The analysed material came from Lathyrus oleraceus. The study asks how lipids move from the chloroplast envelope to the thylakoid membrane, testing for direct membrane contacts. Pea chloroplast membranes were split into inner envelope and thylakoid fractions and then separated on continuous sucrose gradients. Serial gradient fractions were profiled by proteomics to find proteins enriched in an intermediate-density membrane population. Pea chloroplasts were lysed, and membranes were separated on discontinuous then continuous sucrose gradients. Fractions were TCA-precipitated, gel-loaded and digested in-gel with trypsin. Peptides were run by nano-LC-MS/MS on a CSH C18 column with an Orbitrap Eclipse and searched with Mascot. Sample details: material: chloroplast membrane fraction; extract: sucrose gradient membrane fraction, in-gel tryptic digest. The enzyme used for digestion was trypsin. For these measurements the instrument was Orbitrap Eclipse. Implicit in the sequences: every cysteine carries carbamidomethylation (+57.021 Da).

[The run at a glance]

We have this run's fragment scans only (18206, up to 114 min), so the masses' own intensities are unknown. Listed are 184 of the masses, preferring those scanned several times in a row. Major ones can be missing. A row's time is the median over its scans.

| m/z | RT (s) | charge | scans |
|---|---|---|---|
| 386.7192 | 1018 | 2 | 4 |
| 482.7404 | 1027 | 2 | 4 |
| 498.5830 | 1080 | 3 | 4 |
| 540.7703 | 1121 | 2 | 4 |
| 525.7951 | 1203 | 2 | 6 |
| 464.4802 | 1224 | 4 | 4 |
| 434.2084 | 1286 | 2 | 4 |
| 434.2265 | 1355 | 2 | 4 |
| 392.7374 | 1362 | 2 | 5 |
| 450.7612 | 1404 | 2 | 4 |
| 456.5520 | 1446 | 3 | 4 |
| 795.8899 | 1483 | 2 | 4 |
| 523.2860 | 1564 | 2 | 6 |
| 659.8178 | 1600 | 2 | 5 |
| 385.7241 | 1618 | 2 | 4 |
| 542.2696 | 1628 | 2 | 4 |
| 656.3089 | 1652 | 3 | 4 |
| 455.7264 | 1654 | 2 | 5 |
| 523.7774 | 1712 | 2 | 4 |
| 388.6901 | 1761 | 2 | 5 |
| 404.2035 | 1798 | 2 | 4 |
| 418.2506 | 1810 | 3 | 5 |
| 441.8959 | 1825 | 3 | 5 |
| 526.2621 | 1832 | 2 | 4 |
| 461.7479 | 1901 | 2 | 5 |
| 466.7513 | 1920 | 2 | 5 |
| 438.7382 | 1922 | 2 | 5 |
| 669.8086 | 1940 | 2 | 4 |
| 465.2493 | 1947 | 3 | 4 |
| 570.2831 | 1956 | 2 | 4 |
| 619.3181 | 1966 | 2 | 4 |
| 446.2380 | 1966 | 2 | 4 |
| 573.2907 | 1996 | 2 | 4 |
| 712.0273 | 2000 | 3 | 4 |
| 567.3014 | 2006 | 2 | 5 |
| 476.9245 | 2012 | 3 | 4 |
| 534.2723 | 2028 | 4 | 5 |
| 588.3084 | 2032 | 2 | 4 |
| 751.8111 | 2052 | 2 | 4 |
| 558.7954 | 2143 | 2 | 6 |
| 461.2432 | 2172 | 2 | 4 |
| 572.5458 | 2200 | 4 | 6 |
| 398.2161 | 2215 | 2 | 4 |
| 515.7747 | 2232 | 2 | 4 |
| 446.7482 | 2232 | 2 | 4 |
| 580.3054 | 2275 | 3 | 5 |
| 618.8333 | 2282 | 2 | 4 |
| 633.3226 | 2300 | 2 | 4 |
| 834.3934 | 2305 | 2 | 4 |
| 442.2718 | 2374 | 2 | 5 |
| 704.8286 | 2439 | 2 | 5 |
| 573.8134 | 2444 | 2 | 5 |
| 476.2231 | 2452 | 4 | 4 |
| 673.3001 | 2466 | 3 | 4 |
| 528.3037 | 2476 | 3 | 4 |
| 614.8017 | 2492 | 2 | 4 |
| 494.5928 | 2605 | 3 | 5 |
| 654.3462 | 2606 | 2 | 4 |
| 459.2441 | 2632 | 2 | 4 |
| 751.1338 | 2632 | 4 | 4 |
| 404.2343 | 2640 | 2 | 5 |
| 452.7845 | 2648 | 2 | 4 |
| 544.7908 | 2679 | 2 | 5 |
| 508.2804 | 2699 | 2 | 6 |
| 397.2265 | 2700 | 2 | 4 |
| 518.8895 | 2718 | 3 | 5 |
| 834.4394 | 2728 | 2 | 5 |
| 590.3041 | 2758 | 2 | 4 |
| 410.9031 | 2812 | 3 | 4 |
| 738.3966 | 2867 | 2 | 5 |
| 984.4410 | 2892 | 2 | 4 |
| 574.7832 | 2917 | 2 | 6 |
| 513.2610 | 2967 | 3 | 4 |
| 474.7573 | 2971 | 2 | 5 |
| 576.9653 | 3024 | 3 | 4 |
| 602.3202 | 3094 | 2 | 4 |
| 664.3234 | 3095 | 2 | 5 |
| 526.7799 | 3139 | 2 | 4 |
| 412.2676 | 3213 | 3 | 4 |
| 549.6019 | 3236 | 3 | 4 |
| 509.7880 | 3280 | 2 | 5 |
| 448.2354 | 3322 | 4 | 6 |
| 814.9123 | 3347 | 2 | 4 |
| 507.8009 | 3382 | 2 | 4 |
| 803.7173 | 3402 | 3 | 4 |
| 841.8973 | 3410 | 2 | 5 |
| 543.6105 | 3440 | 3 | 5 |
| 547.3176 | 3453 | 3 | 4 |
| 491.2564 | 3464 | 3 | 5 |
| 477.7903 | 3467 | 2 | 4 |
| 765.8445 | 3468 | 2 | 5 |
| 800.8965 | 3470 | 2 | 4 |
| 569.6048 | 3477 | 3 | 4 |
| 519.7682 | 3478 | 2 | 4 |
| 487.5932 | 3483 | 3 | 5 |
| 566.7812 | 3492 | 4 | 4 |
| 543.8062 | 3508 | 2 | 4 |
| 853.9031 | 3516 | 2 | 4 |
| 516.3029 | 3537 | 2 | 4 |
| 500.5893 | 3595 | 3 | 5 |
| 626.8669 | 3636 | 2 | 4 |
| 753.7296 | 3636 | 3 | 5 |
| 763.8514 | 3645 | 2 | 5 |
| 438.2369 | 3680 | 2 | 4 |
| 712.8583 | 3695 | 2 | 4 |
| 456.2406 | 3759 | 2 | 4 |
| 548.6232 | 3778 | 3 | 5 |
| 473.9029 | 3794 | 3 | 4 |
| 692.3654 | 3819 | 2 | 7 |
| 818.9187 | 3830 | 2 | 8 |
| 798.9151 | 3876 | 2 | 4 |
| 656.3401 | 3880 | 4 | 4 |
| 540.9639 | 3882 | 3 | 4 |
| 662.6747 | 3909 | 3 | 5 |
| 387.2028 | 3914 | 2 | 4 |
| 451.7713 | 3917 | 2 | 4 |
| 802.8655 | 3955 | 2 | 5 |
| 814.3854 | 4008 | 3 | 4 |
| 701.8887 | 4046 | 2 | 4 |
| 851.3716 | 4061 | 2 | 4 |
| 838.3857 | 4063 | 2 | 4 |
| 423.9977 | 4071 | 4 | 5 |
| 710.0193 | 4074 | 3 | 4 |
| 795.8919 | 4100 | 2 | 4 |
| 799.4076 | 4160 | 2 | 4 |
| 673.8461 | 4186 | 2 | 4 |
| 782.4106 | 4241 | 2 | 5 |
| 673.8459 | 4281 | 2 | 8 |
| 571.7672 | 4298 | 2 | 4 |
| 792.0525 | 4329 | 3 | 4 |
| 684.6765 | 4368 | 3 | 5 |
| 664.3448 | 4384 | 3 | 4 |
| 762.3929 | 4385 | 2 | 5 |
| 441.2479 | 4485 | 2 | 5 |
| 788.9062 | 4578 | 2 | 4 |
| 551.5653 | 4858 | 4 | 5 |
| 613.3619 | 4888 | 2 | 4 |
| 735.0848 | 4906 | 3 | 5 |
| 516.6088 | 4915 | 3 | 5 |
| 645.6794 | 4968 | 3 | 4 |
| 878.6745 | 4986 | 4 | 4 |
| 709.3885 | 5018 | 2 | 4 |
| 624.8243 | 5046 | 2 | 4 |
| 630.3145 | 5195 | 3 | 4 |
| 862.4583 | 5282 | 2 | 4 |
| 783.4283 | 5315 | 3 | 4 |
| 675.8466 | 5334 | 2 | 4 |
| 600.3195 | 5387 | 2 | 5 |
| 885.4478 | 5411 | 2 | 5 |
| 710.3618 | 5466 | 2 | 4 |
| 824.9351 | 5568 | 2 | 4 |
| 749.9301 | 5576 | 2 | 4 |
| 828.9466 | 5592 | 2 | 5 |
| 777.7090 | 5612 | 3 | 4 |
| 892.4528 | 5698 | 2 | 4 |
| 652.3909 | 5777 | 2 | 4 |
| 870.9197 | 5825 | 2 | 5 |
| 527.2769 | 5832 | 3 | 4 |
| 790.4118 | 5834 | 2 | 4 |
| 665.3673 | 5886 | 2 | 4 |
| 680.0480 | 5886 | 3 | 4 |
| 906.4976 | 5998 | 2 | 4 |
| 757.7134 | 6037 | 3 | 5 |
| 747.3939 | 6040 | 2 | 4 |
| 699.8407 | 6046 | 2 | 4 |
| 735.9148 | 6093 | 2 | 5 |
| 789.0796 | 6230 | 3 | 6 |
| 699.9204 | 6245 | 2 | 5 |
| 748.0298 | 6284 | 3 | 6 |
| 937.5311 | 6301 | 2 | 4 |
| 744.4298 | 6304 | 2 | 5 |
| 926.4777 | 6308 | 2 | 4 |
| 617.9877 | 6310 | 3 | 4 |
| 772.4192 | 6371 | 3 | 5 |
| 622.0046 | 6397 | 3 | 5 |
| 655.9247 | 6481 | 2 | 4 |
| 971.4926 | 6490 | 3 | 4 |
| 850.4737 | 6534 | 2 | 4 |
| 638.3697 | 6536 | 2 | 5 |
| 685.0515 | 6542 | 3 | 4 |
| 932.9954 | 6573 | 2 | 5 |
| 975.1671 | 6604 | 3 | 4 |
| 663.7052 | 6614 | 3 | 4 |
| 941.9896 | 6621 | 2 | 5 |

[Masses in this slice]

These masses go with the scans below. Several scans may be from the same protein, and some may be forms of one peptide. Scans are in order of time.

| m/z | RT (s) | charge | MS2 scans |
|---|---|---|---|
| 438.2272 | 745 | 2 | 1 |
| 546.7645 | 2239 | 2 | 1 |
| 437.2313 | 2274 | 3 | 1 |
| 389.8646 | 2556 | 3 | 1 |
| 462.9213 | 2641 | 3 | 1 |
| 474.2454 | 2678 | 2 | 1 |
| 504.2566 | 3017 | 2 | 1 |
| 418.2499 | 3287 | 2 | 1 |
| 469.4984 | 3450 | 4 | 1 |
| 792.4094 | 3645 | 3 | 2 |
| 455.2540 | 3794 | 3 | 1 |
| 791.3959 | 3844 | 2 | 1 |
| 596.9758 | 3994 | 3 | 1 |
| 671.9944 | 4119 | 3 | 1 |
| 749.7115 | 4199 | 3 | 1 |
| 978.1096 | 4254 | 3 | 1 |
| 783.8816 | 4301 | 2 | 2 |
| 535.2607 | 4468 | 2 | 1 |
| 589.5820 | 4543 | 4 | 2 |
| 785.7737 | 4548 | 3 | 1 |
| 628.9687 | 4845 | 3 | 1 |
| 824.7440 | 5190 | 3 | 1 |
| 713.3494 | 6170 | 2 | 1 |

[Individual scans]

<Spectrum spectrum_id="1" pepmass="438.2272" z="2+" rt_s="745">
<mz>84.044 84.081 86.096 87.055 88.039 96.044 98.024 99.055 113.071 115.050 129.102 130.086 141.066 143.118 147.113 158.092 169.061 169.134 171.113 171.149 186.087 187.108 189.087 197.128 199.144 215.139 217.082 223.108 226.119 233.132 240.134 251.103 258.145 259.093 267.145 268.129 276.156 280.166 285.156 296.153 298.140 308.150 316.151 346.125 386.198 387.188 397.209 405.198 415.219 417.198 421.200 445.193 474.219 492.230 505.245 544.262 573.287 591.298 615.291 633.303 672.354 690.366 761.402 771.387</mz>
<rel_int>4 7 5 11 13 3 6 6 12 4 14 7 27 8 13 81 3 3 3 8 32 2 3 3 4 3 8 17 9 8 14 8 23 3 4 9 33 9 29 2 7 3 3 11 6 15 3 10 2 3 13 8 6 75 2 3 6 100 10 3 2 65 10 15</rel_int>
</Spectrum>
Peak assignments: 84.044 -> Imm-E-H2O | 84.081 -> Imm-K-NH3 | 87.055 -> a1 | 129.102 -> y1-H2O | 130.086 -> y1-NH3 | 143.118 -> int. AV-CO | 147.113 -> y1 | 158.092 -> a2 | 169.061 -> b2-NH3 | 171.113 -> int. AV | 171.149 -> int. VV-CO | 186.087 -> b2 | 187.108 -> int. VS | 189.087 -> int. SE-CO | 199.144 -> int. VV | 217.082 -> int. SE | 258.145 -> y2-H2O | 259.093 -> int. EE | 267.145 -> b3-H2O | 268.129 -> b3-NH3 | 276.156 -> y2 | 285.156 -> b3 | 296.153 -> y5++ | 298.140 -> int. VSE-H2O | 316.151 -> int. VSE | 346.125 -> int. SEE | 387.188 -> y3-H2O | 405.198 -> y3 | 415.219 -> int. VVSE | 445.193 -> int. VSEE | 474.219 -> y4-H2O | 492.230 -> y4 | 573.287 -> y5-H2O | 591.298 -> y5 | 672.354 -> y6-H2O | 690.366 -> y6 | 761.402 -> y7
Match: NAVVSEEK - 0.99

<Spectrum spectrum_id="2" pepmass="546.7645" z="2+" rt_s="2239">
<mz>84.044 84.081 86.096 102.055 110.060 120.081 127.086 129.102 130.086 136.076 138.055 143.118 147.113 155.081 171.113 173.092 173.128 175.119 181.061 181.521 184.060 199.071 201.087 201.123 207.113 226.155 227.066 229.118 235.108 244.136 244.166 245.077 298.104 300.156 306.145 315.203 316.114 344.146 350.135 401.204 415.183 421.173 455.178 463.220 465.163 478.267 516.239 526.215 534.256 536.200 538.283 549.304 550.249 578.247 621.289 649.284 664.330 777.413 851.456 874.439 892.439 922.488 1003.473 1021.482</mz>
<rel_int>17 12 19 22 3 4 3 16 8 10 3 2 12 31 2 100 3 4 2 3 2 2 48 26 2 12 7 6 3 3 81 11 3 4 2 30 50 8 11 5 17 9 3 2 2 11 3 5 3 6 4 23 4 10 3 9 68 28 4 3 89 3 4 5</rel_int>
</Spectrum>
Peak assignments: 84.044 -> Imm-E-H2O | 84.081 -> Imm-K-NH3 | 86.096 -> Imm-L/I | 102.055 -> Imm-E | 129.102 -> y1-H2O | 130.086 -> y1-NH3 | 136.076 -> Imm-Y | 147.113 -> y1 | 173.092 -> a2 | 201.087 -> b2 | 201.123 -> int. DI-CO | 207.113 -> int. AY-CO | 226.155 -> y2-H2O | 227.066 -> int. ED-H2O | 229.118 -> int. DI | 235.108 -> int. AY | 244.166 -> y2 | 245.077 -> int. ED | 298.104 -> b3-H2O | 300.156 -> int. IDA | 306.145 -> int. AYA | 315.203 -> y3 | 316.114 -> b3 | 344.146 -> int. DID | 350.135 -> int. DAY | 415.183 -> int. DIDA | 421.173 -> int. DAYA | 463.220 -> int. IDAY | 478.267 -> y4 | 526.215 -> b5-H2O | 549.304 -> y5 | 664.330 -> y6 | 777.413 -> y7 | 874.439 -> y8-H2O | 892.439 -> y8 | 1003.473 -> y9-H2O | 1021.482 -> y9
Match: AEDIDAYAPK - 0.99

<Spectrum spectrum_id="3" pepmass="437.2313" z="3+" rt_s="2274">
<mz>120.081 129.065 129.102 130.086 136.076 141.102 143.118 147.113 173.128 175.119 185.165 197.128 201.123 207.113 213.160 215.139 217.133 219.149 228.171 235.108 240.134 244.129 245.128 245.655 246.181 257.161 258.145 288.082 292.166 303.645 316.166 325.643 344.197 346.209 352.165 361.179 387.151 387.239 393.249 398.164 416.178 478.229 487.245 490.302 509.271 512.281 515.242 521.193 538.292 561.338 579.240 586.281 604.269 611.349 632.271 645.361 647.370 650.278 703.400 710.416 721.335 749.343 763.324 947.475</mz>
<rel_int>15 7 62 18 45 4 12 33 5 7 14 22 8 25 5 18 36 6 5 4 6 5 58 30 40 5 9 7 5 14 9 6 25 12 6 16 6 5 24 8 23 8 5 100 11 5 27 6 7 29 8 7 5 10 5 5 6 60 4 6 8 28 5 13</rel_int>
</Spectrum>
Peak assignments: 120.081 -> Imm-F | 129.102 -> y1-H2O | 130.086 -> y1-NH3 | 136.076 -> Imm-Y | 147.113 -> y1 | 197.128 -> y3++ | 207.113 -> a2 | 217.133 -> int. PF-CO | 228.171 -> y2-H2O | 235.108 -> b2 | 244.129 -> int. KD | 245.128 -> int. PF | 245.655 -> y4++ | 246.181 -> y2 | 288.082 -> int. DGD | 292.166 -> int. YK | 316.166 -> int. APF | 325.643 -> b6++ | 344.197 -> int. PFV | 387.151 -> int. DGDV | 393.249 -> y3 | 416.178 -> int. KDGD | 478.229 -> b4 | 490.302 -> y4 | 538.292 -> y10++ | 561.338 -> y5 | 632.271 -> b6-H2O | 650.278 -> b6 | 749.343 -> b7 | 947.475 -> y9
Match: AYKDGDVAPFVK - 0.99

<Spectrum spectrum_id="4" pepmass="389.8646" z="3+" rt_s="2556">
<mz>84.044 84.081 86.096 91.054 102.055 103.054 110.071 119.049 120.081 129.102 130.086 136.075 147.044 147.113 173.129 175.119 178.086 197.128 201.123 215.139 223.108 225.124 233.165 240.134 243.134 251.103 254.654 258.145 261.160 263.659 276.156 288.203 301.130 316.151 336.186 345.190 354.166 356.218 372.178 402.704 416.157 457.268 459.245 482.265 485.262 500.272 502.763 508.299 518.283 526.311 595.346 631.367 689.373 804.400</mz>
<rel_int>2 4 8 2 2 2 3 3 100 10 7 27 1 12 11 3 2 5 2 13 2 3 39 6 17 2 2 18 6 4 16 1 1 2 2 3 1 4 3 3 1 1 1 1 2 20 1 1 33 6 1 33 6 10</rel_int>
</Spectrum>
Peak assignments: 86.096 -> Imm-L/I | 110.071 -> Imm-H | 136.075 -> Imm-Y | 175.119 -> y1 | 223.108 -> a2 | 251.103 -> b2 | 254.654 -> y4-H2O++ | 263.659 -> y4++ | 288.203 -> y2 | 345.190 -> y5++ | 402.704 -> y6++ | 459.245 -> y7++ | 502.763 -> y8++ | 508.299 -> y4-H2O | 526.311 -> y4 | 689.373 -> y5 | 804.400 -> y6
Match: YSLDYHTIR - 0.99

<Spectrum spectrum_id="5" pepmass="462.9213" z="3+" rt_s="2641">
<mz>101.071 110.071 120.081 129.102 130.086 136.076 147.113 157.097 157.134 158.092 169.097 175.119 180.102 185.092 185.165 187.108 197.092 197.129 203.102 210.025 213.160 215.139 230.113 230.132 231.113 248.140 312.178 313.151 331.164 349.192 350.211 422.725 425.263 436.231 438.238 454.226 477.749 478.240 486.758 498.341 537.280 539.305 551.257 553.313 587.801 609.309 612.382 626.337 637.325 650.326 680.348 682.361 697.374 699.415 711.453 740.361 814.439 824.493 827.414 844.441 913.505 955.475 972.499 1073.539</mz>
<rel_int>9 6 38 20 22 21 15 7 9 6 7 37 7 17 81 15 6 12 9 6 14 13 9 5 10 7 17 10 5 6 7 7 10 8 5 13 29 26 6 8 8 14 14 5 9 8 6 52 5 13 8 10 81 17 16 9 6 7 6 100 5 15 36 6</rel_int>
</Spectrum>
Peak assignments: 101.071 -> Imm-Q | 110.071 -> Imm-H | 120.081 -> Imm-F | 158.092 -> y1-NH3 | 175.119 -> y1 | 185.092 -> int. TT-H2O | 185.165 -> a2 | 197.129 -> int. IT-H2O | 203.102 -> int. TT | 213.160 -> b2 | 215.139 -> int. IT | 230.113 -> int. TQ | 312.178 -> y2 | 313.151 -> int. TTQ-H2O | 331.164 -> int. TTQ | 349.192 -> y6++ | 422.725 -> y7++ | 425.263 -> y3 | 477.749 -> y8-H2O++ | 478.240 -> y8-NH3++ | 486.758 -> y8++ | 537.280 -> y9++ | 539.305 -> y4 | 587.801 -> y10++ | 609.309 -> y5-NH3 | 626.337 -> y5 | 680.348 -> y6-NH3 | 697.374 -> y6 | 827.414 -> y7-NH3 | 844.441 -> y7 | 955.475 -> y8-NH3 | 972.499 -> y8
Match: VITTQFASNLHR - 0.99

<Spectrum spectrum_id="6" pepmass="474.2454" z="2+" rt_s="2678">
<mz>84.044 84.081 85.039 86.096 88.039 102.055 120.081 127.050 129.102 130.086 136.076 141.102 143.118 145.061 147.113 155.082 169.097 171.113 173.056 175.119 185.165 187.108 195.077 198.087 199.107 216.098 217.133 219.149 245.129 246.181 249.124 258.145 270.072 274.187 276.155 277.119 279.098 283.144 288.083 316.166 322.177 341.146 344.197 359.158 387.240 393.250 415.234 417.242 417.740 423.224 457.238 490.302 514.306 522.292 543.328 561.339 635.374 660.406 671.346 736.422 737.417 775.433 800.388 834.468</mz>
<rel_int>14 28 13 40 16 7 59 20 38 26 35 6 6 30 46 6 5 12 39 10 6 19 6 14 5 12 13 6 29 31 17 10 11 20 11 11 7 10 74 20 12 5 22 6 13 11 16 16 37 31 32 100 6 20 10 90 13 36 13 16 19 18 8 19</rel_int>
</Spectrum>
Relative to scan 3, the neutral mass is about 362.20 Da lighter. The peaks in common include scan 3's y1, y2, y3, y4 and y5. Moved by the same mass: that scan's b6 to 288.083 (b3 here).
Peak assignments: 84.081 -> Imm-K-NH3 | 88.039 -> a1 | 120.081 -> Imm-F | 129.102 -> y1-H2O | 130.086 -> y1-NH3 | 141.102 -> int. AP-CO | 143.118 -> int. VA-CO | 145.061 -> a2 | 147.113 -> y1 | 169.097 -> int. AP | 171.113 -> int. VA | 173.056 -> b2 | 217.133 -> int. PF-CO | 245.129 -> int. PF | 246.181 -> y2 | 270.072 -> b3-H2O | 288.083 -> b3 | 316.166 -> int. APF | 344.197 -> int. PFV | 393.250 -> y3 | 415.234 -> int. VAPF | 490.302 -> y4 | 561.339 -> y5 | 660.406 -> y6 | 775.433 -> y7
Match: DGDVAPFVK - 0.99
Likely interfering peptide: NPTLVFEK (2+), giving 276.155 -> y2 | 423.224 -> y3 | 522.292 -> y4 | 635.374 -> y5 | 736.422 -> y6

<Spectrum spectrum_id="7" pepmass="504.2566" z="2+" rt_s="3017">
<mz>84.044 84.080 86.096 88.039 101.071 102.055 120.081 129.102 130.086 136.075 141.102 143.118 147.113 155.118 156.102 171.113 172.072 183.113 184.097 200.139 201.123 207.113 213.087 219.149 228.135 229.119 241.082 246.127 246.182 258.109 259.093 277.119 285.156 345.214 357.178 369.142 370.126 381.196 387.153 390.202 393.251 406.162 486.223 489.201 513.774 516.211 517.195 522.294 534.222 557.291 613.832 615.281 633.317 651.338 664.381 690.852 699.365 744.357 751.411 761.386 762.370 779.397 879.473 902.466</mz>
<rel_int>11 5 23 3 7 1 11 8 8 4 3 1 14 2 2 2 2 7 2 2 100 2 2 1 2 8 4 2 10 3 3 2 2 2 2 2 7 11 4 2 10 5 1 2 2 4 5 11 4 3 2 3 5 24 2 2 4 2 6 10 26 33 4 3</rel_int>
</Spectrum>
Peak assignments: 84.044 -> Imm-E-H2O | 84.080 -> Imm-K-NH3 | 86.096 -> Imm-L/I | 88.039 -> a1 | 101.071 -> Imm-Q | 102.055 -> Imm-E | 120.081 -> Imm-F | 129.102 -> y1-H2O | 130.086 -> y1-NH3 | 147.113 -> y1 | 201.123 -> a2 | 229.119 -> b2 | 241.082 -> int. EE-H2O | 246.182 -> y2 | 258.109 -> int. QE | 259.093 -> int. EE | 277.119 -> int. EF | 357.178 -> b3 | 369.142 -> int. QEE-H2O | 381.196 -> y6-H2O++ | 387.153 -> int. QEE | 390.202 -> y6++ | 393.251 -> y3 | 406.162 -> int. EEF | 486.223 -> b4 | 522.294 -> y4 | 534.222 -> int. QEEF | 651.338 -> y5 | 761.386 -> y6-H2O | 762.370 -> y6-NH3 | 779.397 -> y6
Match: DLQEEFVK - 0.99
Likely interfering peptide: IGNLSFQSYRPTK (3+), giving 171.113 -> b2 | 285.156 -> b3 | 345.214 -> y3 | 664.381 -> y5 | 751.411 -> y6 | 879.473 -> y7

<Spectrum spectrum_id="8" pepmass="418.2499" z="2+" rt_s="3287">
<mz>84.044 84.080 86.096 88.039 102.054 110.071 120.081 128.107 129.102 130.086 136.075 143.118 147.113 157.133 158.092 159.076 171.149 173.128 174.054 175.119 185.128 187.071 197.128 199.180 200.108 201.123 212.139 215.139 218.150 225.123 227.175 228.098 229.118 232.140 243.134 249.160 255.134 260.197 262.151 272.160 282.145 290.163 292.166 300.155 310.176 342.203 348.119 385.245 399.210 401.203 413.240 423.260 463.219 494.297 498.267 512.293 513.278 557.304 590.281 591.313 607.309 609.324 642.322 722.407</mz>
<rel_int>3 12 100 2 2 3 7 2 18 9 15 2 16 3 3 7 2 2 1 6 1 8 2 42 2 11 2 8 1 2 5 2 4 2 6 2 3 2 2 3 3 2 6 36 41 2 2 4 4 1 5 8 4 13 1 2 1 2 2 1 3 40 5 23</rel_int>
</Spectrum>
Peak assignments: 84.080 -> Imm-K-NH3 | 86.096 -> Imm-L/I | 88.039 -> Imm-D | 129.102 -> y1-H2O | 130.086 -> y1-NH3 | 136.075 -> Imm-Y | 147.113 -> y1 | 157.133 -> int. AL-CO | 159.076 -> int. DA-CO | 185.128 -> int. AL | 187.071 -> int. DA | 199.180 -> a2 | 201.123 -> int. LD-CO | 227.175 -> b2 | 229.118 -> int. LD | 292.166 -> y2-H2O | 300.155 -> int. LDA | 310.176 -> y2 | 342.203 -> b3 | 385.245 -> a4 | 413.240 -> b4 | 423.260 -> y3 | 463.219 -> int. DALY | 494.297 -> y4 | 591.313 -> y5-H2O | 609.324 -> y5 | 722.407 -> y6
Match: LLDALYK - 0.99

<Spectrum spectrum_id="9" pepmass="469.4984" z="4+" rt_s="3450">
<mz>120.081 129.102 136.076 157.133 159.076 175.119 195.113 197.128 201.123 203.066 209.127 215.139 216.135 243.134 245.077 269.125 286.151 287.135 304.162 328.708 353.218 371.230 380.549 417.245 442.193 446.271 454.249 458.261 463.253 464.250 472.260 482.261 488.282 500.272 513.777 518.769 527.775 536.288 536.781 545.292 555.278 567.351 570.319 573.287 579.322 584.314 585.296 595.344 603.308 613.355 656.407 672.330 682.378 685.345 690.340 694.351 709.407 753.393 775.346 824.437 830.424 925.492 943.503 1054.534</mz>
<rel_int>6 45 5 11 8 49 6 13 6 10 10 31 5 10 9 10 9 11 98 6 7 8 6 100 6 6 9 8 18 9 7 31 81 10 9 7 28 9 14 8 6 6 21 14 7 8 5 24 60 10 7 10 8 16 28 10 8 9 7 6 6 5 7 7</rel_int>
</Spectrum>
Peak assignments: 175.119 -> y1 | 201.123 -> int. IS | 203.066 -> int. SD | 209.127 -> y3++ | 215.139 -> a2 | 216.135 -> int. SK | 243.134 -> b2 | 245.077 -> int. DE | 286.151 -> y2-H2O | 287.135 -> y2-NH3 | 304.162 -> y2 | 353.218 -> b3-H2O | 371.230 -> b3 | 417.245 -> y3 | 458.261 -> int. KEIS | 463.253 -> b8-H2O++ | 472.260 -> b8++ | 482.261 -> b4-H2O | 488.282 -> y4 | 500.272 -> b4 | 527.775 -> b9-H2O++ | 536.781 -> b9++ | 584.314 -> b10-H2O++ | 585.296 -> y5-H2O | 595.344 -> b5-H2O | 603.308 -> y5 | 613.355 -> b5 | 672.330 -> y6-H2O | 682.378 -> b6-H2O | 685.345 -> b12-H2O++ | 690.340 -> y6 | 694.351 -> b12++ | 925.492 -> b8-H2O | 943.503 -> b8 | 1054.534 -> b9-H2O
Match: ELKEISKDEISDALER - 0.99

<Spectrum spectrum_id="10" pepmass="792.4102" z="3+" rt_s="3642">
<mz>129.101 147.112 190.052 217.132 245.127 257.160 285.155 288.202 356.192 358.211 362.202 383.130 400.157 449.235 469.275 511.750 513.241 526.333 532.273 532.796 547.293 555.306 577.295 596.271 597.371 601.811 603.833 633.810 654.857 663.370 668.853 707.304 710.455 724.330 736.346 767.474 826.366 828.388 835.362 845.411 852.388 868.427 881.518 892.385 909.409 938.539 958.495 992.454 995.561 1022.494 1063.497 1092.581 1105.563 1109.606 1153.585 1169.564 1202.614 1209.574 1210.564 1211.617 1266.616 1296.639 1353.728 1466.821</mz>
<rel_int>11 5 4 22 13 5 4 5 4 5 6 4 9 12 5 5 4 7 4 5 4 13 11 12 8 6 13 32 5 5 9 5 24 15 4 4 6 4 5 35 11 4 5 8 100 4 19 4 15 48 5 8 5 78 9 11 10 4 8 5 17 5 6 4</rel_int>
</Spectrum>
Peak assignments: 129.101 -> y1-H2O | 147.112 -> y1 | 217.132 -> int. PF-CO | 245.127 -> int. PF | 257.160 -> y2-H2O | 285.155 -> int. GQV | 356.192 -> int. GQVA | 358.211 -> int. PFL | 362.202 -> y3 | 449.235 -> y4 | 511.750 -> y9++ | 526.333 -> b5 | 532.273 -> y5-CH4SO | 555.306 -> b13++ | 596.271 -> y5 | 597.371 -> b6 | 601.811 -> y11-CH4SO++ | 603.833 -> b14++ | 633.810 -> y11++ | 668.853 -> b15-NH3++ | 707.304 -> y6-NH3 | 710.455 -> b7 | 724.330 -> y6 | 767.474 -> b8 | 835.362 -> y7-NH3 | 845.411 -> y8-CH4SO | 852.388 -> y7 | 881.518 -> b10 | 892.385 -> y8-NH3 | 909.409 -> y8 | 938.539 -> b11 | 958.495 -> y9-CH4SO | 995.561 -> b12 | 1022.494 -> y9 | 1092.581 -> b13-NH3 | 1105.563 -> y10-CH4SO | 1109.606 -> b13 | 1169.564 -> y10 | 1202.614 -> y11-CH4SO | 1266.616 -> y11 | 1353.728 -> b15 | 1466.821 -> b16
Match: KIGQVAIGGGGGNPFLGQQM[+15.9949]SSQK - 0.99

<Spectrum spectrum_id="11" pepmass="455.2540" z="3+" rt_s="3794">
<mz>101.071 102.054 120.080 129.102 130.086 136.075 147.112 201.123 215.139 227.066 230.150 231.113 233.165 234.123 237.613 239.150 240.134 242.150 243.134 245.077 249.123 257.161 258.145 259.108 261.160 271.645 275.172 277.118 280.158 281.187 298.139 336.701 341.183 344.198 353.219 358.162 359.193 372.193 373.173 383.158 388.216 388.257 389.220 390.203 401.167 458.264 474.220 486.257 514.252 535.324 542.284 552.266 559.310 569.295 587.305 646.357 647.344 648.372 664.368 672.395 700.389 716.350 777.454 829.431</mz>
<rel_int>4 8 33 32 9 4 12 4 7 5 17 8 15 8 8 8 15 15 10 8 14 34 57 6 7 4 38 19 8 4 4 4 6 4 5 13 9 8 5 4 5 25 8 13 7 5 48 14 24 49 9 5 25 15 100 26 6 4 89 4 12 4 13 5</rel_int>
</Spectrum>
Peak assignments: 101.071 -> Imm-Q | 102.054 -> Imm-E | 120.080 -> Imm-F | 129.102 -> y1-H2O | 130.086 -> y1-NH3 | 147.112 -> y1 | 215.139 -> int. IE-CO | 227.066 -> int. ED-H2O | 230.150 -> b2 | 233.165 -> int. FI-CO | 237.613 -> b4++ | 242.150 -> int. IQ | 243.134 -> int. IE | 245.077 -> int. ED | 249.123 -> int. EF-CO | 257.161 -> y2-H2O | 258.145 -> y2-NH3 | 259.108 -> int. EF-H2O | 261.160 -> int. FI | 275.172 -> y2 | 277.118 -> int. EF | 341.183 -> b3-H2O | 358.162 -> int. EDI | 359.193 -> b3 | 372.193 -> int. IEF-H2O | 373.173 -> int. KED | 388.257 -> y3 | 389.220 -> int. FIQ | 390.203 -> int. IEF | 474.220 -> b4 | 486.257 -> int. KEDI | 535.324 -> y4 | 559.310 -> a5 | 569.295 -> b5-H2O | 587.305 -> b5 | 646.357 -> y5-H2O | 647.344 -> y5-NH3 | 664.368 -> y5 | 672.395 -> a6 | 700.389 -> b6 | 777.454 -> y6 | 829.431 -> b7
Match: TKEDIIEFIQK - 0.99

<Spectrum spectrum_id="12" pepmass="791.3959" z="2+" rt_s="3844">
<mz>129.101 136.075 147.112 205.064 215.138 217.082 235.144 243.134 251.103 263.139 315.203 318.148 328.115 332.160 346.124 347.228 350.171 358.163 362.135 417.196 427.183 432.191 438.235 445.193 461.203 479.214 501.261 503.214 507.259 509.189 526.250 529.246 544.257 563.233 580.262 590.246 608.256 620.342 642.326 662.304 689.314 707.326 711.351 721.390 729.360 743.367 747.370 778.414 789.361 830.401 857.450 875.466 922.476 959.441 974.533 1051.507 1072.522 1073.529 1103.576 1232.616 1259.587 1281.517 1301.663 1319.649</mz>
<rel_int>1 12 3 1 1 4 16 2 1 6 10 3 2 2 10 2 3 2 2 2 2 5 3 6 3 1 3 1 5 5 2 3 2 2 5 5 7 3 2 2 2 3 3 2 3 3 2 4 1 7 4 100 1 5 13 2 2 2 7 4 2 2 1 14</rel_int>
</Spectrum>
Peak assignments: 129.101 -> y1-H2O | 136.075 -> Imm-Y | 147.112 -> y1 | 215.138 -> int. TL | 217.082 -> int. SE | 235.144 -> a2 | 251.103 -> int. YS | 263.139 -> b2 | 328.115 -> int. SEE-H2O | 332.160 -> b3-H2O | 346.124 -> int. SEE | 347.228 -> y3 | 350.171 -> b3 | 358.163 -> int. EEV | 432.191 -> int. GTLC | 438.235 -> y8++ | 445.193 -> int. SEEV | 461.203 -> b4-H2O | 479.214 -> b4 | 507.259 -> y4 | 509.189 -> int. YSEE | 529.246 -> int. PGTLC | 580.262 -> a5 | 590.246 -> b5-H2O | 608.256 -> b5 | 620.342 -> y5 | 689.314 -> b6-H2O | 707.326 -> b6 | 721.390 -> y6 | 778.414 -> y7 | 857.450 -> y8-H2O | 875.466 -> y8 | 974.533 -> y9 | 1103.576 -> y10 | 1232.616 -> y11 | 1319.649 -> y12
Match: VYSEEVPGTLCSLK - 0.99

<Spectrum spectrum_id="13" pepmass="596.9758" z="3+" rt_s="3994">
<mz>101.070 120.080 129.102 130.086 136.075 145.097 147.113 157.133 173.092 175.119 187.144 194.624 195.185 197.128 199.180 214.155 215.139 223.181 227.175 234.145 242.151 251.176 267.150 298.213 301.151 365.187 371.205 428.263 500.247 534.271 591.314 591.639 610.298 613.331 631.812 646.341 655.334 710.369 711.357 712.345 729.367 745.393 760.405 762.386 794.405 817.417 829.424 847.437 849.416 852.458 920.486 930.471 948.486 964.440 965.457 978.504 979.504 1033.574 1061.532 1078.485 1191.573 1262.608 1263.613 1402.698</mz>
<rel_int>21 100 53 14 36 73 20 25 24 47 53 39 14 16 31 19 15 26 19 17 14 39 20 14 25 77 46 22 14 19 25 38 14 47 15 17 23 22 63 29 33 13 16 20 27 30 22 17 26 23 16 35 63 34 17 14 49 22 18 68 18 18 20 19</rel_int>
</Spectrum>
Peak assignments: 101.070 -> Imm-Q | 129.102 -> y1-H2O | 130.086 -> y1-NH3 | 136.075 -> Imm-Y | 145.097 -> a2 | 147.113 -> y1 | 173.092 -> b2 | 234.145 -> y2 | 298.213 -> int. LLA | 301.151 -> b3 | 371.205 -> y3 | 534.271 -> y4 | 631.812 -> y11++ | 762.386 -> y6 | 849.416 -> y7 | 964.440 -> y8 | 1078.485 -> y9 | 1191.573 -> y10 | 1262.608 -> y11 | 1263.613 -> y11 13C
Match: TAQLLAINDSDLYHSK - 0.99

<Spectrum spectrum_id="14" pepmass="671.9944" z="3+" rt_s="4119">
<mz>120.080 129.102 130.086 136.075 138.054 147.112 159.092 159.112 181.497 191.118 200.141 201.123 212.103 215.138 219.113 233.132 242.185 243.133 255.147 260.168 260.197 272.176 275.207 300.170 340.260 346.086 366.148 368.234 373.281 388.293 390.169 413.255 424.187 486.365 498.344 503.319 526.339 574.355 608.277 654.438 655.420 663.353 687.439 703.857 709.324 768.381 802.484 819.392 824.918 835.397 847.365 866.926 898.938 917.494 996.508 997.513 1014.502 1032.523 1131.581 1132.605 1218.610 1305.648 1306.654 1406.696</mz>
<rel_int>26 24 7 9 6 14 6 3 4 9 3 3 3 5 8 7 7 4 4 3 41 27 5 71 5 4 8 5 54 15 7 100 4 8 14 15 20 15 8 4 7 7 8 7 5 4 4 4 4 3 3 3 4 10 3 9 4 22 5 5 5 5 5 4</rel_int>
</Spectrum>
Peak assignments: 120.080 -> Imm-F | 129.102 -> y1-H2O | 130.086 -> y1-NH3 | 147.112 -> y1 | 191.118 -> a2 | 219.113 -> b2 | 275.207 -> y2 | 346.086 -> int. DDD | 366.148 -> b3 | 388.293 -> y3 | 390.169 -> int. M[+15.9949]LE | 503.319 -> y4 | 574.355 -> y5 | 608.277 -> b5 | 687.439 -> y6 | 703.857 -> y13++ | 709.324 -> b6 | 768.381 -> y14++ | 819.392 -> b8-CH4SO | 824.918 -> y15++ | 917.494 -> y8 | 1014.502 -> y9-H2O | 1032.523 -> y9 | 1131.581 -> y10 | 1218.610 -> y11 | 1305.648 -> y12 | 1306.654 -> y12 13C | 1406.696 -> y13
Match: FAM[+15.9949]LETSSVDDDLAN[+0.9840]LKK - 0.99

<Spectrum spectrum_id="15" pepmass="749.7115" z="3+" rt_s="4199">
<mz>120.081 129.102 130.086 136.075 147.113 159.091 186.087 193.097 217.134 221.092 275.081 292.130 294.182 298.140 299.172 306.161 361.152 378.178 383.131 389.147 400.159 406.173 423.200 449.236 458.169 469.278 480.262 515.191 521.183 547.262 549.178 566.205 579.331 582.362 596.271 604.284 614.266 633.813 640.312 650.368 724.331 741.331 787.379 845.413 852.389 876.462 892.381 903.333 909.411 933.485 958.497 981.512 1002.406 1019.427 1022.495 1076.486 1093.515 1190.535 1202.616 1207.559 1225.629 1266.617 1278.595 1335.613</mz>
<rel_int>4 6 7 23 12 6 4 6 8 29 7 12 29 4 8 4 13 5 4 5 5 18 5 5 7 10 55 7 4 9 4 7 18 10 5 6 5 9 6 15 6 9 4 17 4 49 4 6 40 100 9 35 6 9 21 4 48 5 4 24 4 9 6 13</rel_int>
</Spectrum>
Relative to scan 10, this peptide measures about 128.10 Da lighter. Shared peaks include that scan's y4, y5, y6, y7, y8, y9, y11 and y11++. Shifted by that mass: that scan's b6 to 469.278 (b5 here), b7 to 582.362 (b6 here), b13 to 981.512 (b12 here), b15 to 1225.629 (b14 here).
Peak assignments: 120.081 -> Imm-F | 129.102 -> y1-H2O | 130.086 -> y1-NH3 | 147.113 -> y1 | 299.172 -> b3 | 449.236 -> y4 | 469.278 -> b5 | 582.362 -> b6 | 596.271 -> y5 | 633.813 -> y11++ | 724.331 -> y6 | 845.413 -> y8-CH4SO | 852.389 -> y7 | 892.381 -> y8-NH3 | 909.411 -> y8 | 958.497 -> y9-CH4SO | 981.512 -> b12 | 1022.495 -> y9 | 1202.616 -> y11-CH4SO | 1225.629 -> b14 | 1266.617 -> y11
Match: IGQVAIGGGGGNPFLGQQM[+15.9949]SSQK - 0.99
Likely interfering peptide: YGANCGPEAVWFK (2+), giving 221.092 -> b2 | 292.130 -> b3 | 294.182 -> y2 | 406.173 -> b4 | 480.262 -> y3 | 566.205 -> b5 | 579.331 -> y4 | 650.368 -> y5 | 876.462 -> y7 | 933.485 -> y8 | 1019.427 -> b10 | 1093.515 -> y9 | 1207.559 -> y10 | 1278.595 -> y11 | 1335.613 -> y12

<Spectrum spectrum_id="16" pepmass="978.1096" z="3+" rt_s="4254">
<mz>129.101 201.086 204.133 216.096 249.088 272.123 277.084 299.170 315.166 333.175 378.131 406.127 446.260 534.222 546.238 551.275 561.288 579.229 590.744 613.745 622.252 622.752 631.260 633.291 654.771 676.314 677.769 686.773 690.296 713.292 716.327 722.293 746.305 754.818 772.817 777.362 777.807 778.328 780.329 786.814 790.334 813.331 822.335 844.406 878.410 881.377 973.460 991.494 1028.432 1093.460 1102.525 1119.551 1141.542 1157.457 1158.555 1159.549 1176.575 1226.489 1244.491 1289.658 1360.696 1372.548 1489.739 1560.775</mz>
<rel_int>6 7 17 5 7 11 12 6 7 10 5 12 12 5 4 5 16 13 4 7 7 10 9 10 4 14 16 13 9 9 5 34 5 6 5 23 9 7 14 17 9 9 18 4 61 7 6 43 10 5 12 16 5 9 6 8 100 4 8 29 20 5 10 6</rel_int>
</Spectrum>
Peak assignments: 129.101 -> y1-H2O | 201.086 -> int. AE | 204.133 -> y2 | 216.096 -> int. SQ | 249.088 -> a2 | 272.123 -> int. AEA | 277.084 -> b2 | 299.170 -> int. LGQ | 315.166 -> y3-H2O | 333.175 -> y3 | 378.131 -> a3 | 406.127 -> b3 | 446.260 -> y4 | 534.222 -> b4 | 551.275 -> y10-H2O++ | 561.288 -> y5 | 579.229 -> b9++ | 613.745 -> b10-H2O++ | 633.291 -> b5 | 676.314 -> y6 | 677.769 -> b11-H2O++ | 686.773 -> b11++ | 713.292 -> b12-H2O++ | 722.293 -> b12++ | 777.362 -> y7 | 777.807 -> b13-H2O++ | 786.814 -> b13++ | 813.331 -> b14-H2O++ | 822.335 -> b14++ | 878.410 -> y8 | 991.494 -> y9 | 1093.460 -> b9-CH4SO | 1102.525 -> y10-NH3 | 1119.551 -> y10 | 1157.457 -> b9 | 1158.555 -> y11-H2O | 1159.549 -> y11-NH3 | 1176.575 -> y11 | 1244.491 -> b10 | 1289.658 -> y12 | 1360.696 -> y13 | 1372.548 -> b11 | 1489.739 -> y14 | 1560.775 -> y15
Match: M[+15.9949]EEKVM[+31.9898]TMESQAEALGQLTTDDLEGK - 0.45; else M[+15.9949]EEKVMTM[+31.9898]ESQAEALGQLTTDDLEGK - 0.40
Localization is not certain.

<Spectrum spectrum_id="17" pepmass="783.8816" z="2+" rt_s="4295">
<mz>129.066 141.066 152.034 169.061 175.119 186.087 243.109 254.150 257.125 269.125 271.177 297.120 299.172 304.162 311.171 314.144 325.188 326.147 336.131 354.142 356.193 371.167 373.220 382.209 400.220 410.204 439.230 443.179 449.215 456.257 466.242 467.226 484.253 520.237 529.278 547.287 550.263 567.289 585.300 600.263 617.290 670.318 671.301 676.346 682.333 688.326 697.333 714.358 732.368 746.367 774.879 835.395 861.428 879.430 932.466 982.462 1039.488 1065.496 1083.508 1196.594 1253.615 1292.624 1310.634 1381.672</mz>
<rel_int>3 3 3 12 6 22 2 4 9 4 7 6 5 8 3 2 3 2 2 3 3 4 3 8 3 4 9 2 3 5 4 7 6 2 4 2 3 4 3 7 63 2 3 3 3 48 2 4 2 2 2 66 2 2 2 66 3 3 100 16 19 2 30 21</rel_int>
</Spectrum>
Peak assignments: 129.066 -> int. AG | 169.061 -> b2-NH3 | 175.119 -> y1 | 186.087 -> b2 | 257.125 -> b3 | 297.120 -> b4-NH3 | 299.172 -> int. AGGL | 304.162 -> y2 | 314.144 -> b4 | 354.142 -> b5-NH3 | 371.167 -> b5 | 443.179 -> int. PSEE | 456.257 -> a6 | 466.242 -> b6-H2O | 467.226 -> b6-NH3 | 484.253 -> b6 | 520.237 -> y4 | 567.289 -> b7-H2O | 585.300 -> b7 | 600.263 -> y5-NH3 | 617.290 -> y5 | 670.318 -> y6-H2O | 671.301 -> y6-NH3 | 682.333 -> y13-H2O++ | 688.326 -> y6 | 714.358 -> b8-H2O | 732.368 -> b8 | 746.367 -> y14-H2O++ | 774.879 -> parent-H2O++ | 835.395 -> y7 | 861.428 -> b9-H2O | 879.430 -> b9 | 932.466 -> b10-H2O | 982.462 -> y8 | 1065.496 -> y9-H2O | 1083.508 -> y9 | 1196.594 -> y10 | 1253.615 -> y11 | 1292.624 -> y12-H2O | 1310.634 -> y12 | 1381.672 -> y13
Match: GQAGGLTFFAPSEER - 0.99

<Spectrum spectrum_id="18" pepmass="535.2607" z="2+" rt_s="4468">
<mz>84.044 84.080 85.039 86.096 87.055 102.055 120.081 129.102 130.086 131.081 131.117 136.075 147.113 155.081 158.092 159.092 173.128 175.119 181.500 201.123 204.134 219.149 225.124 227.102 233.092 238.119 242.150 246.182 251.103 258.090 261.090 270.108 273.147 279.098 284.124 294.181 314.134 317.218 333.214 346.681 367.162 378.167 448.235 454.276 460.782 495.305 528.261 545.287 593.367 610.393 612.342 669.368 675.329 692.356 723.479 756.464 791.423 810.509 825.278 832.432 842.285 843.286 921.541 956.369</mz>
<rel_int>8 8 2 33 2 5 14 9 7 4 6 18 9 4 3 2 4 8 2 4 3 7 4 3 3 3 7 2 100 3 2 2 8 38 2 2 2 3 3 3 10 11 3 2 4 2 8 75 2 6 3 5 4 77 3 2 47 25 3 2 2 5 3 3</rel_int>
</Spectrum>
Peak assignments: 86.096 -> Imm-L/I | 120.081 -> Imm-F | 136.075 -> Imm-Y | 158.092 -> y1-NH3 | 175.119 -> y1 | 251.103 -> a2 | 258.090 -> int. PC | 261.090 -> b2-H2O | 273.147 -> y4++ | 279.098 -> b2 | 346.681 -> y5++ | 378.167 -> b3 | 448.235 -> y3 | 528.261 -> y4-NH3 | 545.287 -> y4 | 675.329 -> y5-NH3 | 692.356 -> y5 | 791.423 -> y6
Match: DYVFPCLR - 0.99

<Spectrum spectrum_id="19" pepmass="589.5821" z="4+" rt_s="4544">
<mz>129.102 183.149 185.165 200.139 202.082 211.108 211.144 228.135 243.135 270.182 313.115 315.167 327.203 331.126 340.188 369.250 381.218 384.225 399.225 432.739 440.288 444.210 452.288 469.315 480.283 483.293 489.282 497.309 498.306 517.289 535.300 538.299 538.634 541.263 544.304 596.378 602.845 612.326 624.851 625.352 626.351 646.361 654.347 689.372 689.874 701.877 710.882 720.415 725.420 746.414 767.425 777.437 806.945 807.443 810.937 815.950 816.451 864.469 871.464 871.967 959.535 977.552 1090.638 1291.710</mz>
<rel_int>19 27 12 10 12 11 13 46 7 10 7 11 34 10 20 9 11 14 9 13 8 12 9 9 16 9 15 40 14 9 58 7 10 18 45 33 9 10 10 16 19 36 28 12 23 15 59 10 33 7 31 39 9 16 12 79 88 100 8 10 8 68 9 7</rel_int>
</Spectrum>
Peak assignments: 129.102 -> y1-H2O | 183.149 -> int. PL-CO | 200.139 -> a2 | 202.082 -> int. SN | 211.108 -> b2-NH3 | 211.144 -> int. PL | 228.135 -> b2 | 243.135 -> int. LE | 270.182 -> int. VIG | 313.115 -> int. ESN-H2O | 315.167 -> int. SNI | 327.203 -> b3 | 331.126 -> int. ESN | 340.188 -> int. EPL | 369.250 -> int. VIGV | 399.225 -> int. IGVE | 432.739 -> y9++ | 440.288 -> b4 | 444.210 -> int. LESN | 469.315 -> a5 | 480.283 -> b5-NH3 | 489.282 -> y10++ | 497.309 -> b5 | 535.300 -> y5 | 541.263 -> int. PLESN | 544.304 -> y16+++ | 596.378 -> b6 | 602.845 -> y12++ | 646.361 -> y13++ | 654.347 -> int. PLESNI | 701.877 -> y14-H2O++ | 710.882 -> y14++ | 720.415 -> y7 | 725.420 -> b7 | 767.425 -> y15++ | 777.437 -> y8 | 806.945 -> y16-H2O++ | 807.443 -> y16-NH3++ | 815.950 -> y16++ | 816.451 -> y16++ 13C | 864.469 -> y9 | 871.464 -> y17-H2O++ | 871.967 -> y17-NH3++ | 959.535 -> b19++ | 977.552 -> y10 | 1090.638 -> y11 | 1291.710 -> y13
Match: VQVIGVEPLESNILSGGKPGPHK - 0.99

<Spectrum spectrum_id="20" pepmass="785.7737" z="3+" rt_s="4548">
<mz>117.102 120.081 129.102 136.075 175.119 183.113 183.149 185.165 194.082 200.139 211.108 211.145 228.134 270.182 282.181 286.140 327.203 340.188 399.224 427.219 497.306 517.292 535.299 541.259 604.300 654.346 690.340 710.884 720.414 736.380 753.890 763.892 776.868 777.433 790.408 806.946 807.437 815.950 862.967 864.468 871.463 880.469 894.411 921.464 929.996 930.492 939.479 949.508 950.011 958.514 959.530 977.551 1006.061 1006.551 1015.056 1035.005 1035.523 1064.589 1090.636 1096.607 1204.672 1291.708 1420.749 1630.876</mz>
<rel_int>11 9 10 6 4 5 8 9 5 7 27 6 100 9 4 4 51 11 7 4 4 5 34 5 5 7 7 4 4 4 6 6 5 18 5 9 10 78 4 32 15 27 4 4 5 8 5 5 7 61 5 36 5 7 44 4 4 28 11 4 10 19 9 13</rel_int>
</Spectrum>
The same neutral mass as scan 19, in a different charge state and at about the same time. Recurring here: scan 19's y7, y8, y9, y10, y11, y13, y14++ and y16++.
Peak assignments: 129.102 -> y1-H2O | 183.149 -> int. PL-CO | 200.139 -> a2 | 211.108 -> b2-NH3 | 211.145 -> int. PL | 228.134 -> b2 | 270.182 -> int. VIG | 286.140 -> int. GVE | 327.203 -> b3 | 340.188 -> int. EPL | 399.224 -> int. IGVE | 427.219 -> int. PLES | 497.306 -> b5 | 535.299 -> y5 | 541.259 -> int. PLESN | 654.346 -> int. PLESNI | 710.884 -> y14++ | 720.414 -> y7 | 777.433 -> y8 | 806.946 -> y16-H2O++ | 807.437 -> y16-NH3++ | 815.950 -> y16++ | 864.468 -> y9 | 871.463 -> y17-H2O++ | 880.469 -> y17++ | 929.996 -> y18++ | 930.492 -> y18++ 13C | 949.508 -> y19-H2O++ | 950.011 -> y19-NH3++ | 958.514 -> y19++ | 959.530 -> b19++ | 977.551 -> y10 | 1006.061 -> y20-H2O++ | 1006.551 -> y20-NH3++ | 1015.056 -> y20++ | 1064.589 -> b10 | 1090.636 -> y11 | 1204.672 -> y12 | 1291.708 -> y13 | 1420.749 -> y14 | 1630.876 -> y16
Match: VQVIGVEPLESNILSGGKPGPHK - 0.99

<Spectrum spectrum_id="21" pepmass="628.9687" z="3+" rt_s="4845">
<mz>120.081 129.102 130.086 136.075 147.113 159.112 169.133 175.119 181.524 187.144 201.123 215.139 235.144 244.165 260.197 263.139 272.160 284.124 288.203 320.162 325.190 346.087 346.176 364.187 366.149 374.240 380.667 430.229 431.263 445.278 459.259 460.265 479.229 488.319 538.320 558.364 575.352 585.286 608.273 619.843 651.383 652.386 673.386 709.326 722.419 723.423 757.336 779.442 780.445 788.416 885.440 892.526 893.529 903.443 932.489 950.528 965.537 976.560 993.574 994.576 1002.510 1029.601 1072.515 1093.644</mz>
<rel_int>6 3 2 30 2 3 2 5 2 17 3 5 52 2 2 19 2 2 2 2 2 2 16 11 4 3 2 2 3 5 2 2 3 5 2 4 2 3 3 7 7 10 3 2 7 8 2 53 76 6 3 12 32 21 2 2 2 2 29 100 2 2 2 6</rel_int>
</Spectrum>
Relative to scan 14, the neutral mass is about 129.08 Da lighter. The peaks in common include scan 14's b3, b5, b6 and y1. Shifted by that mass: scan 14's y4 to 374.240 (y3 here), y5 to 445.278 (y4 here), y6 to 558.364 (y5 here), y8 to 788.416 (y7 here), y9 to 903.443 (y8 here).
Peak assignments: 120.081 -> Imm-F | 129.102 -> y1-H2O | 130.086 -> y1-NH3 | 147.113 -> y1 | 260.197 -> y2 | 366.149 -> b3 | 374.240 -> y3 | 445.278 -> y4 | 479.229 -> b4 | 558.364 -> y5 | 608.273 -> b5 | 673.386 -> y6 | 709.326 -> b6 | 788.416 -> y7 | 885.440 -> y8-H2O | 903.443 -> y8 | 1002.510 -> y9 | 1072.515 -> y10-NH3
Match: FAM[+15.9949]LETSSVDDDLANLK - 0.90
Likely interfering peptide: YVTIGAYSLLR (2+), giving 175.119 -> y1 | 263.139 -> b2 | 288.203 -> y2 | 364.187 -> b3 | 488.319 -> y4 | 651.383 -> y5 | 722.419 -> y6 | 779.442 -> y7 | 892.526 -> y8 | 993.574 -> y9

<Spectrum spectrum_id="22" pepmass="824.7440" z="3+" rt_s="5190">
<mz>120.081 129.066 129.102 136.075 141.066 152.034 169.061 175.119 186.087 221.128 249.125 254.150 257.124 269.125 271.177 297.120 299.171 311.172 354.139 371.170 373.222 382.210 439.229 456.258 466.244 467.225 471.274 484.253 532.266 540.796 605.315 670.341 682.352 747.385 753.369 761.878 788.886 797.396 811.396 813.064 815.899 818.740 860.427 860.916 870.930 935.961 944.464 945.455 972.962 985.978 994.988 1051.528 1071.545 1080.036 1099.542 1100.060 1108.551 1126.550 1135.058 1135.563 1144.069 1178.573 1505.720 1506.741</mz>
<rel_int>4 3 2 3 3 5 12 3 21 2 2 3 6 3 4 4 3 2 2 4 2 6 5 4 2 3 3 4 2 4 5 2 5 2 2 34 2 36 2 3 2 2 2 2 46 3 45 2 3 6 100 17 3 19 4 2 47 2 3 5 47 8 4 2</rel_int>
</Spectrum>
Compared with scan 17, this peptide measures about 905.46 Da heavier. The peaks in common include scan 17's b2, b3, b5, b6 and y1.
Peak assignments: 120.081 -> Imm-F | 129.066 -> int. AG | 136.075 -> Imm-Y | 169.061 -> b2-NH3 | 175.119 -> y1 | 186.087 -> b2 | 221.128 -> int. TF-CO | 249.125 -> int. TF | 257.124 -> b3 | 297.120 -> b4-NH3 | 299.171 -> int. AGGL | 354.139 -> b5-NH3 | 371.170 -> b5 | 456.258 -> a6 | 466.244 -> b6-H2O | 467.225 -> b6-NH3 | 484.253 -> b6 | 540.796 -> y9++ | 605.315 -> y10++ | 682.352 -> y6 | 753.369 -> y13-NH3++ | 761.878 -> y13++ | 788.886 -> y14-NH3++ | 797.396 -> y14++ | 811.396 -> y7 | 818.740 -> parent-H2O+++ | 870.930 -> y15++ | 944.464 -> y16++ | 985.978 -> y17-H2O++ | 994.988 -> y17++ | 1051.528 -> y18++ | 1080.036 -> y19++ | 1099.542 -> y20-H2O++ | 1108.551 -> y20++ | 1135.058 -> y21-H2O++ | 1135.563 -> y21-NH3++ | 1144.069 -> y21++ | 1505.720 -> y13-NH3
Match: GQAGGLTFFAPSEERLESGLYSR - 0.99

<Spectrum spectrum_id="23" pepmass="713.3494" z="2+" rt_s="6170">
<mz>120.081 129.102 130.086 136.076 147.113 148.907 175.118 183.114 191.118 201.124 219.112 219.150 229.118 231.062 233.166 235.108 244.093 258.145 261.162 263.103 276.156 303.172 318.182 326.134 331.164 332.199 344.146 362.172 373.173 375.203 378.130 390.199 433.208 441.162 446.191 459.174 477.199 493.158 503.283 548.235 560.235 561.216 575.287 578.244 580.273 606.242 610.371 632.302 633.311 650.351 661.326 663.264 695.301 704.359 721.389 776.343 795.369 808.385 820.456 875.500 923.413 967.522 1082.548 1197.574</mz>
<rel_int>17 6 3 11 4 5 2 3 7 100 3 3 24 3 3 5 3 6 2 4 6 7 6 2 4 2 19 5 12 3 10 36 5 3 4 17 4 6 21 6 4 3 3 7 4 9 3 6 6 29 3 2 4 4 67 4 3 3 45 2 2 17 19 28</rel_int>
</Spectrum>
Peak assignments: 120.081 -> Imm-F | 129.102 -> y1-H2O | 130.086 -> y1-NH3 | 147.113 -> y1 | 191.118 -> int. AF-CO | 201.124 -> a2 | 219.112 -> int. AF | 229.118 -> b2 | 231.062 -> int. DD | 233.166 -> int. FI-CO | 235.108 -> int. DF-CO | 244.093 -> int. NE | 258.145 -> y2-H2O | 261.162 -> int. FI | 263.103 -> int. DF | 276.156 -> y2 | 318.182 -> int. FVA | 326.134 -> b3-H2O | 332.199 -> int. AFI | 344.146 -> b3 | 362.172 -> int. DFV | 373.173 -> y3-NH3 | 375.203 -> int. FIN | 378.130 -> int. DDF | 390.199 -> y3 | 433.208 -> int. DFVA | 441.162 -> b4-H2O | 459.174 -> b4 | 477.199 -> int. DDFV | 503.283 -> y4 | 578.244 -> a5 | 606.242 -> b5 | 650.351 -> y5 | 704.359 -> y6-NH3 | 721.389 -> y6 | 776.343 -> b7 | 820.456 -> y7 | 923.413 -> b8 | 967.522 -> y8 | 1082.548 -> y9 | 1197.574 -> y10
Match: DLDDFVAFINEK - 0.99

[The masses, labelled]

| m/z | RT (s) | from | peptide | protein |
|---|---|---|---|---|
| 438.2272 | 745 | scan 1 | NAVVSEEK | AAA+ ATPase domain-containing protein (A0A9D5A987) |
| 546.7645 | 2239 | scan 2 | AEDIDAYAPK | Myb-like domain-containing protein (A0A9D5AGZ2) |
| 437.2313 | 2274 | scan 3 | AYKDGDVAPFVK | Protein disulfide-isomerase (A0A9D4WP68) |
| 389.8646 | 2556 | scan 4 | YSLDYHTIR | 7-hydroxymethyl chlorophyll a reductase, chloroplastic (A0A9D4W8Y7) |
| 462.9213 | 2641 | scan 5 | VITTQFASNLHR | Myb-like domain-containing protein (A0A9D5AGZ2) |
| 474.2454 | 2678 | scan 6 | DGDVAPFVK | Protein disulfide-isomerase (A0A9D4WP68) |
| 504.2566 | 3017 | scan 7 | DLQEEFVK | argininosuccinate synthase (A0A9D4XBQ5) |
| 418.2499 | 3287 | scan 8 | LLDALYK | Myb-like domain-containing protein (A0A9D5AGZ2) |
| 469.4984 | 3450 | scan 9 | ELKEISKDEISDALER | AAA+ ATPase domain-containing protein (A0A9D5A987) |
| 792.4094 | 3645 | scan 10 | KIGQVAIGGGGGNPFLGQQM[+15.9949]SSQK | AAA+ ATPase domain-containing protein (A0A9D5A987) |
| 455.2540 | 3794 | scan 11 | TKEDIIEFIQK | Protein disulfide-isomerase (A0A9D4WP68) |
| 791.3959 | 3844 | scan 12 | VYSEEVPGTLCSLK | Transmembrane protein (A0A9D5BDN5) |
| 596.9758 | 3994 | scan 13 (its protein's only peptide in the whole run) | TAQLLAINDSDLYHSK | Uncharacterized protein (A0A9D4XAJ5) (rests on one peptide) |
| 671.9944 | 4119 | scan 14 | FAM[+15.9949]LETSSVDDDLAN[+0.9840]LKK | VIPP1 |
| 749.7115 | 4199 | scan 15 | IGQVAIGGGGGNPFLGQQM[+15.9949]SSQK | AAA+ ATPase domain-containing protein (A0A9D5A987) |
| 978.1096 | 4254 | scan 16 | M[+15.9949]EEKVM[+31.9898]TMESQAEALGQLTTDDLEGK (site uncertain) | VIPP1 |
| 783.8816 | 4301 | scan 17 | GQAGGLTFFAPSEER | AAA+ ATPase domain-containing protein (A0A9D5A987) |
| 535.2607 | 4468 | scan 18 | DYVFPCLR | argininosuccinate synthase (A0A9D4XBQ5) |
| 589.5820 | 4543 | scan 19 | VQVIGVEPLESNILSGGKPGPHK | Cysteine synthase (A0A9D4VMZ2) |
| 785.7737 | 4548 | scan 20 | VQVIGVEPLESNILSGGKPGPHK | Cysteine synthase (A0A9D4VMZ2) |
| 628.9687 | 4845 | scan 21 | FAM[+15.9949]LETSSVDDDLANLK | VIPP1 |
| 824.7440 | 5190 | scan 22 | GQAGGLTFFAPSEERLESGLYSR | AAA+ ATPase domain-containing protein (A0A9D5A987) |
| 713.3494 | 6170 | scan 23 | DLDDFVAFINEK | protein disulfide-isomerase (A0A9D4WBQ9) |

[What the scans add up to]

- Scans 1, 9, 10, 15, 17 and 22: 6 peptides of AAA+ ATPase domain-containing protein (KIW84_050337, A0A9D5A987). These scans cover residues 483-498, 507-514, 547-569 and 622-645 of its 713 residues.
- Scans 2, 5 and 8: 3 peptides of Myb-like domain-containing protein (KIW84_054049, A0A9D5AGZ2). These scans cover residues 299-310, 355-364 and 585-591 of its 867 residues.
- Scans 3, 6 and 11: 3 peptides of Protein disulfide-isomerase (KIW84_052612, A0A9D4WP68). These scans cover residues 354-365 and 470-480 of its 510 residues.
- Scans 7 and 18: 2 peptides of argininosuccinate synthase (KIW84_042023, A0A9D4XBQ5). These scans cover residues 141-156 of its 478 residues.
- Scans 14, 16 and 21: 3 peptides of Membrane-associated protein VIPP1, chloroplastic (VIPP1, Q03943). These scans cover residues 231-274 of its 323 residues.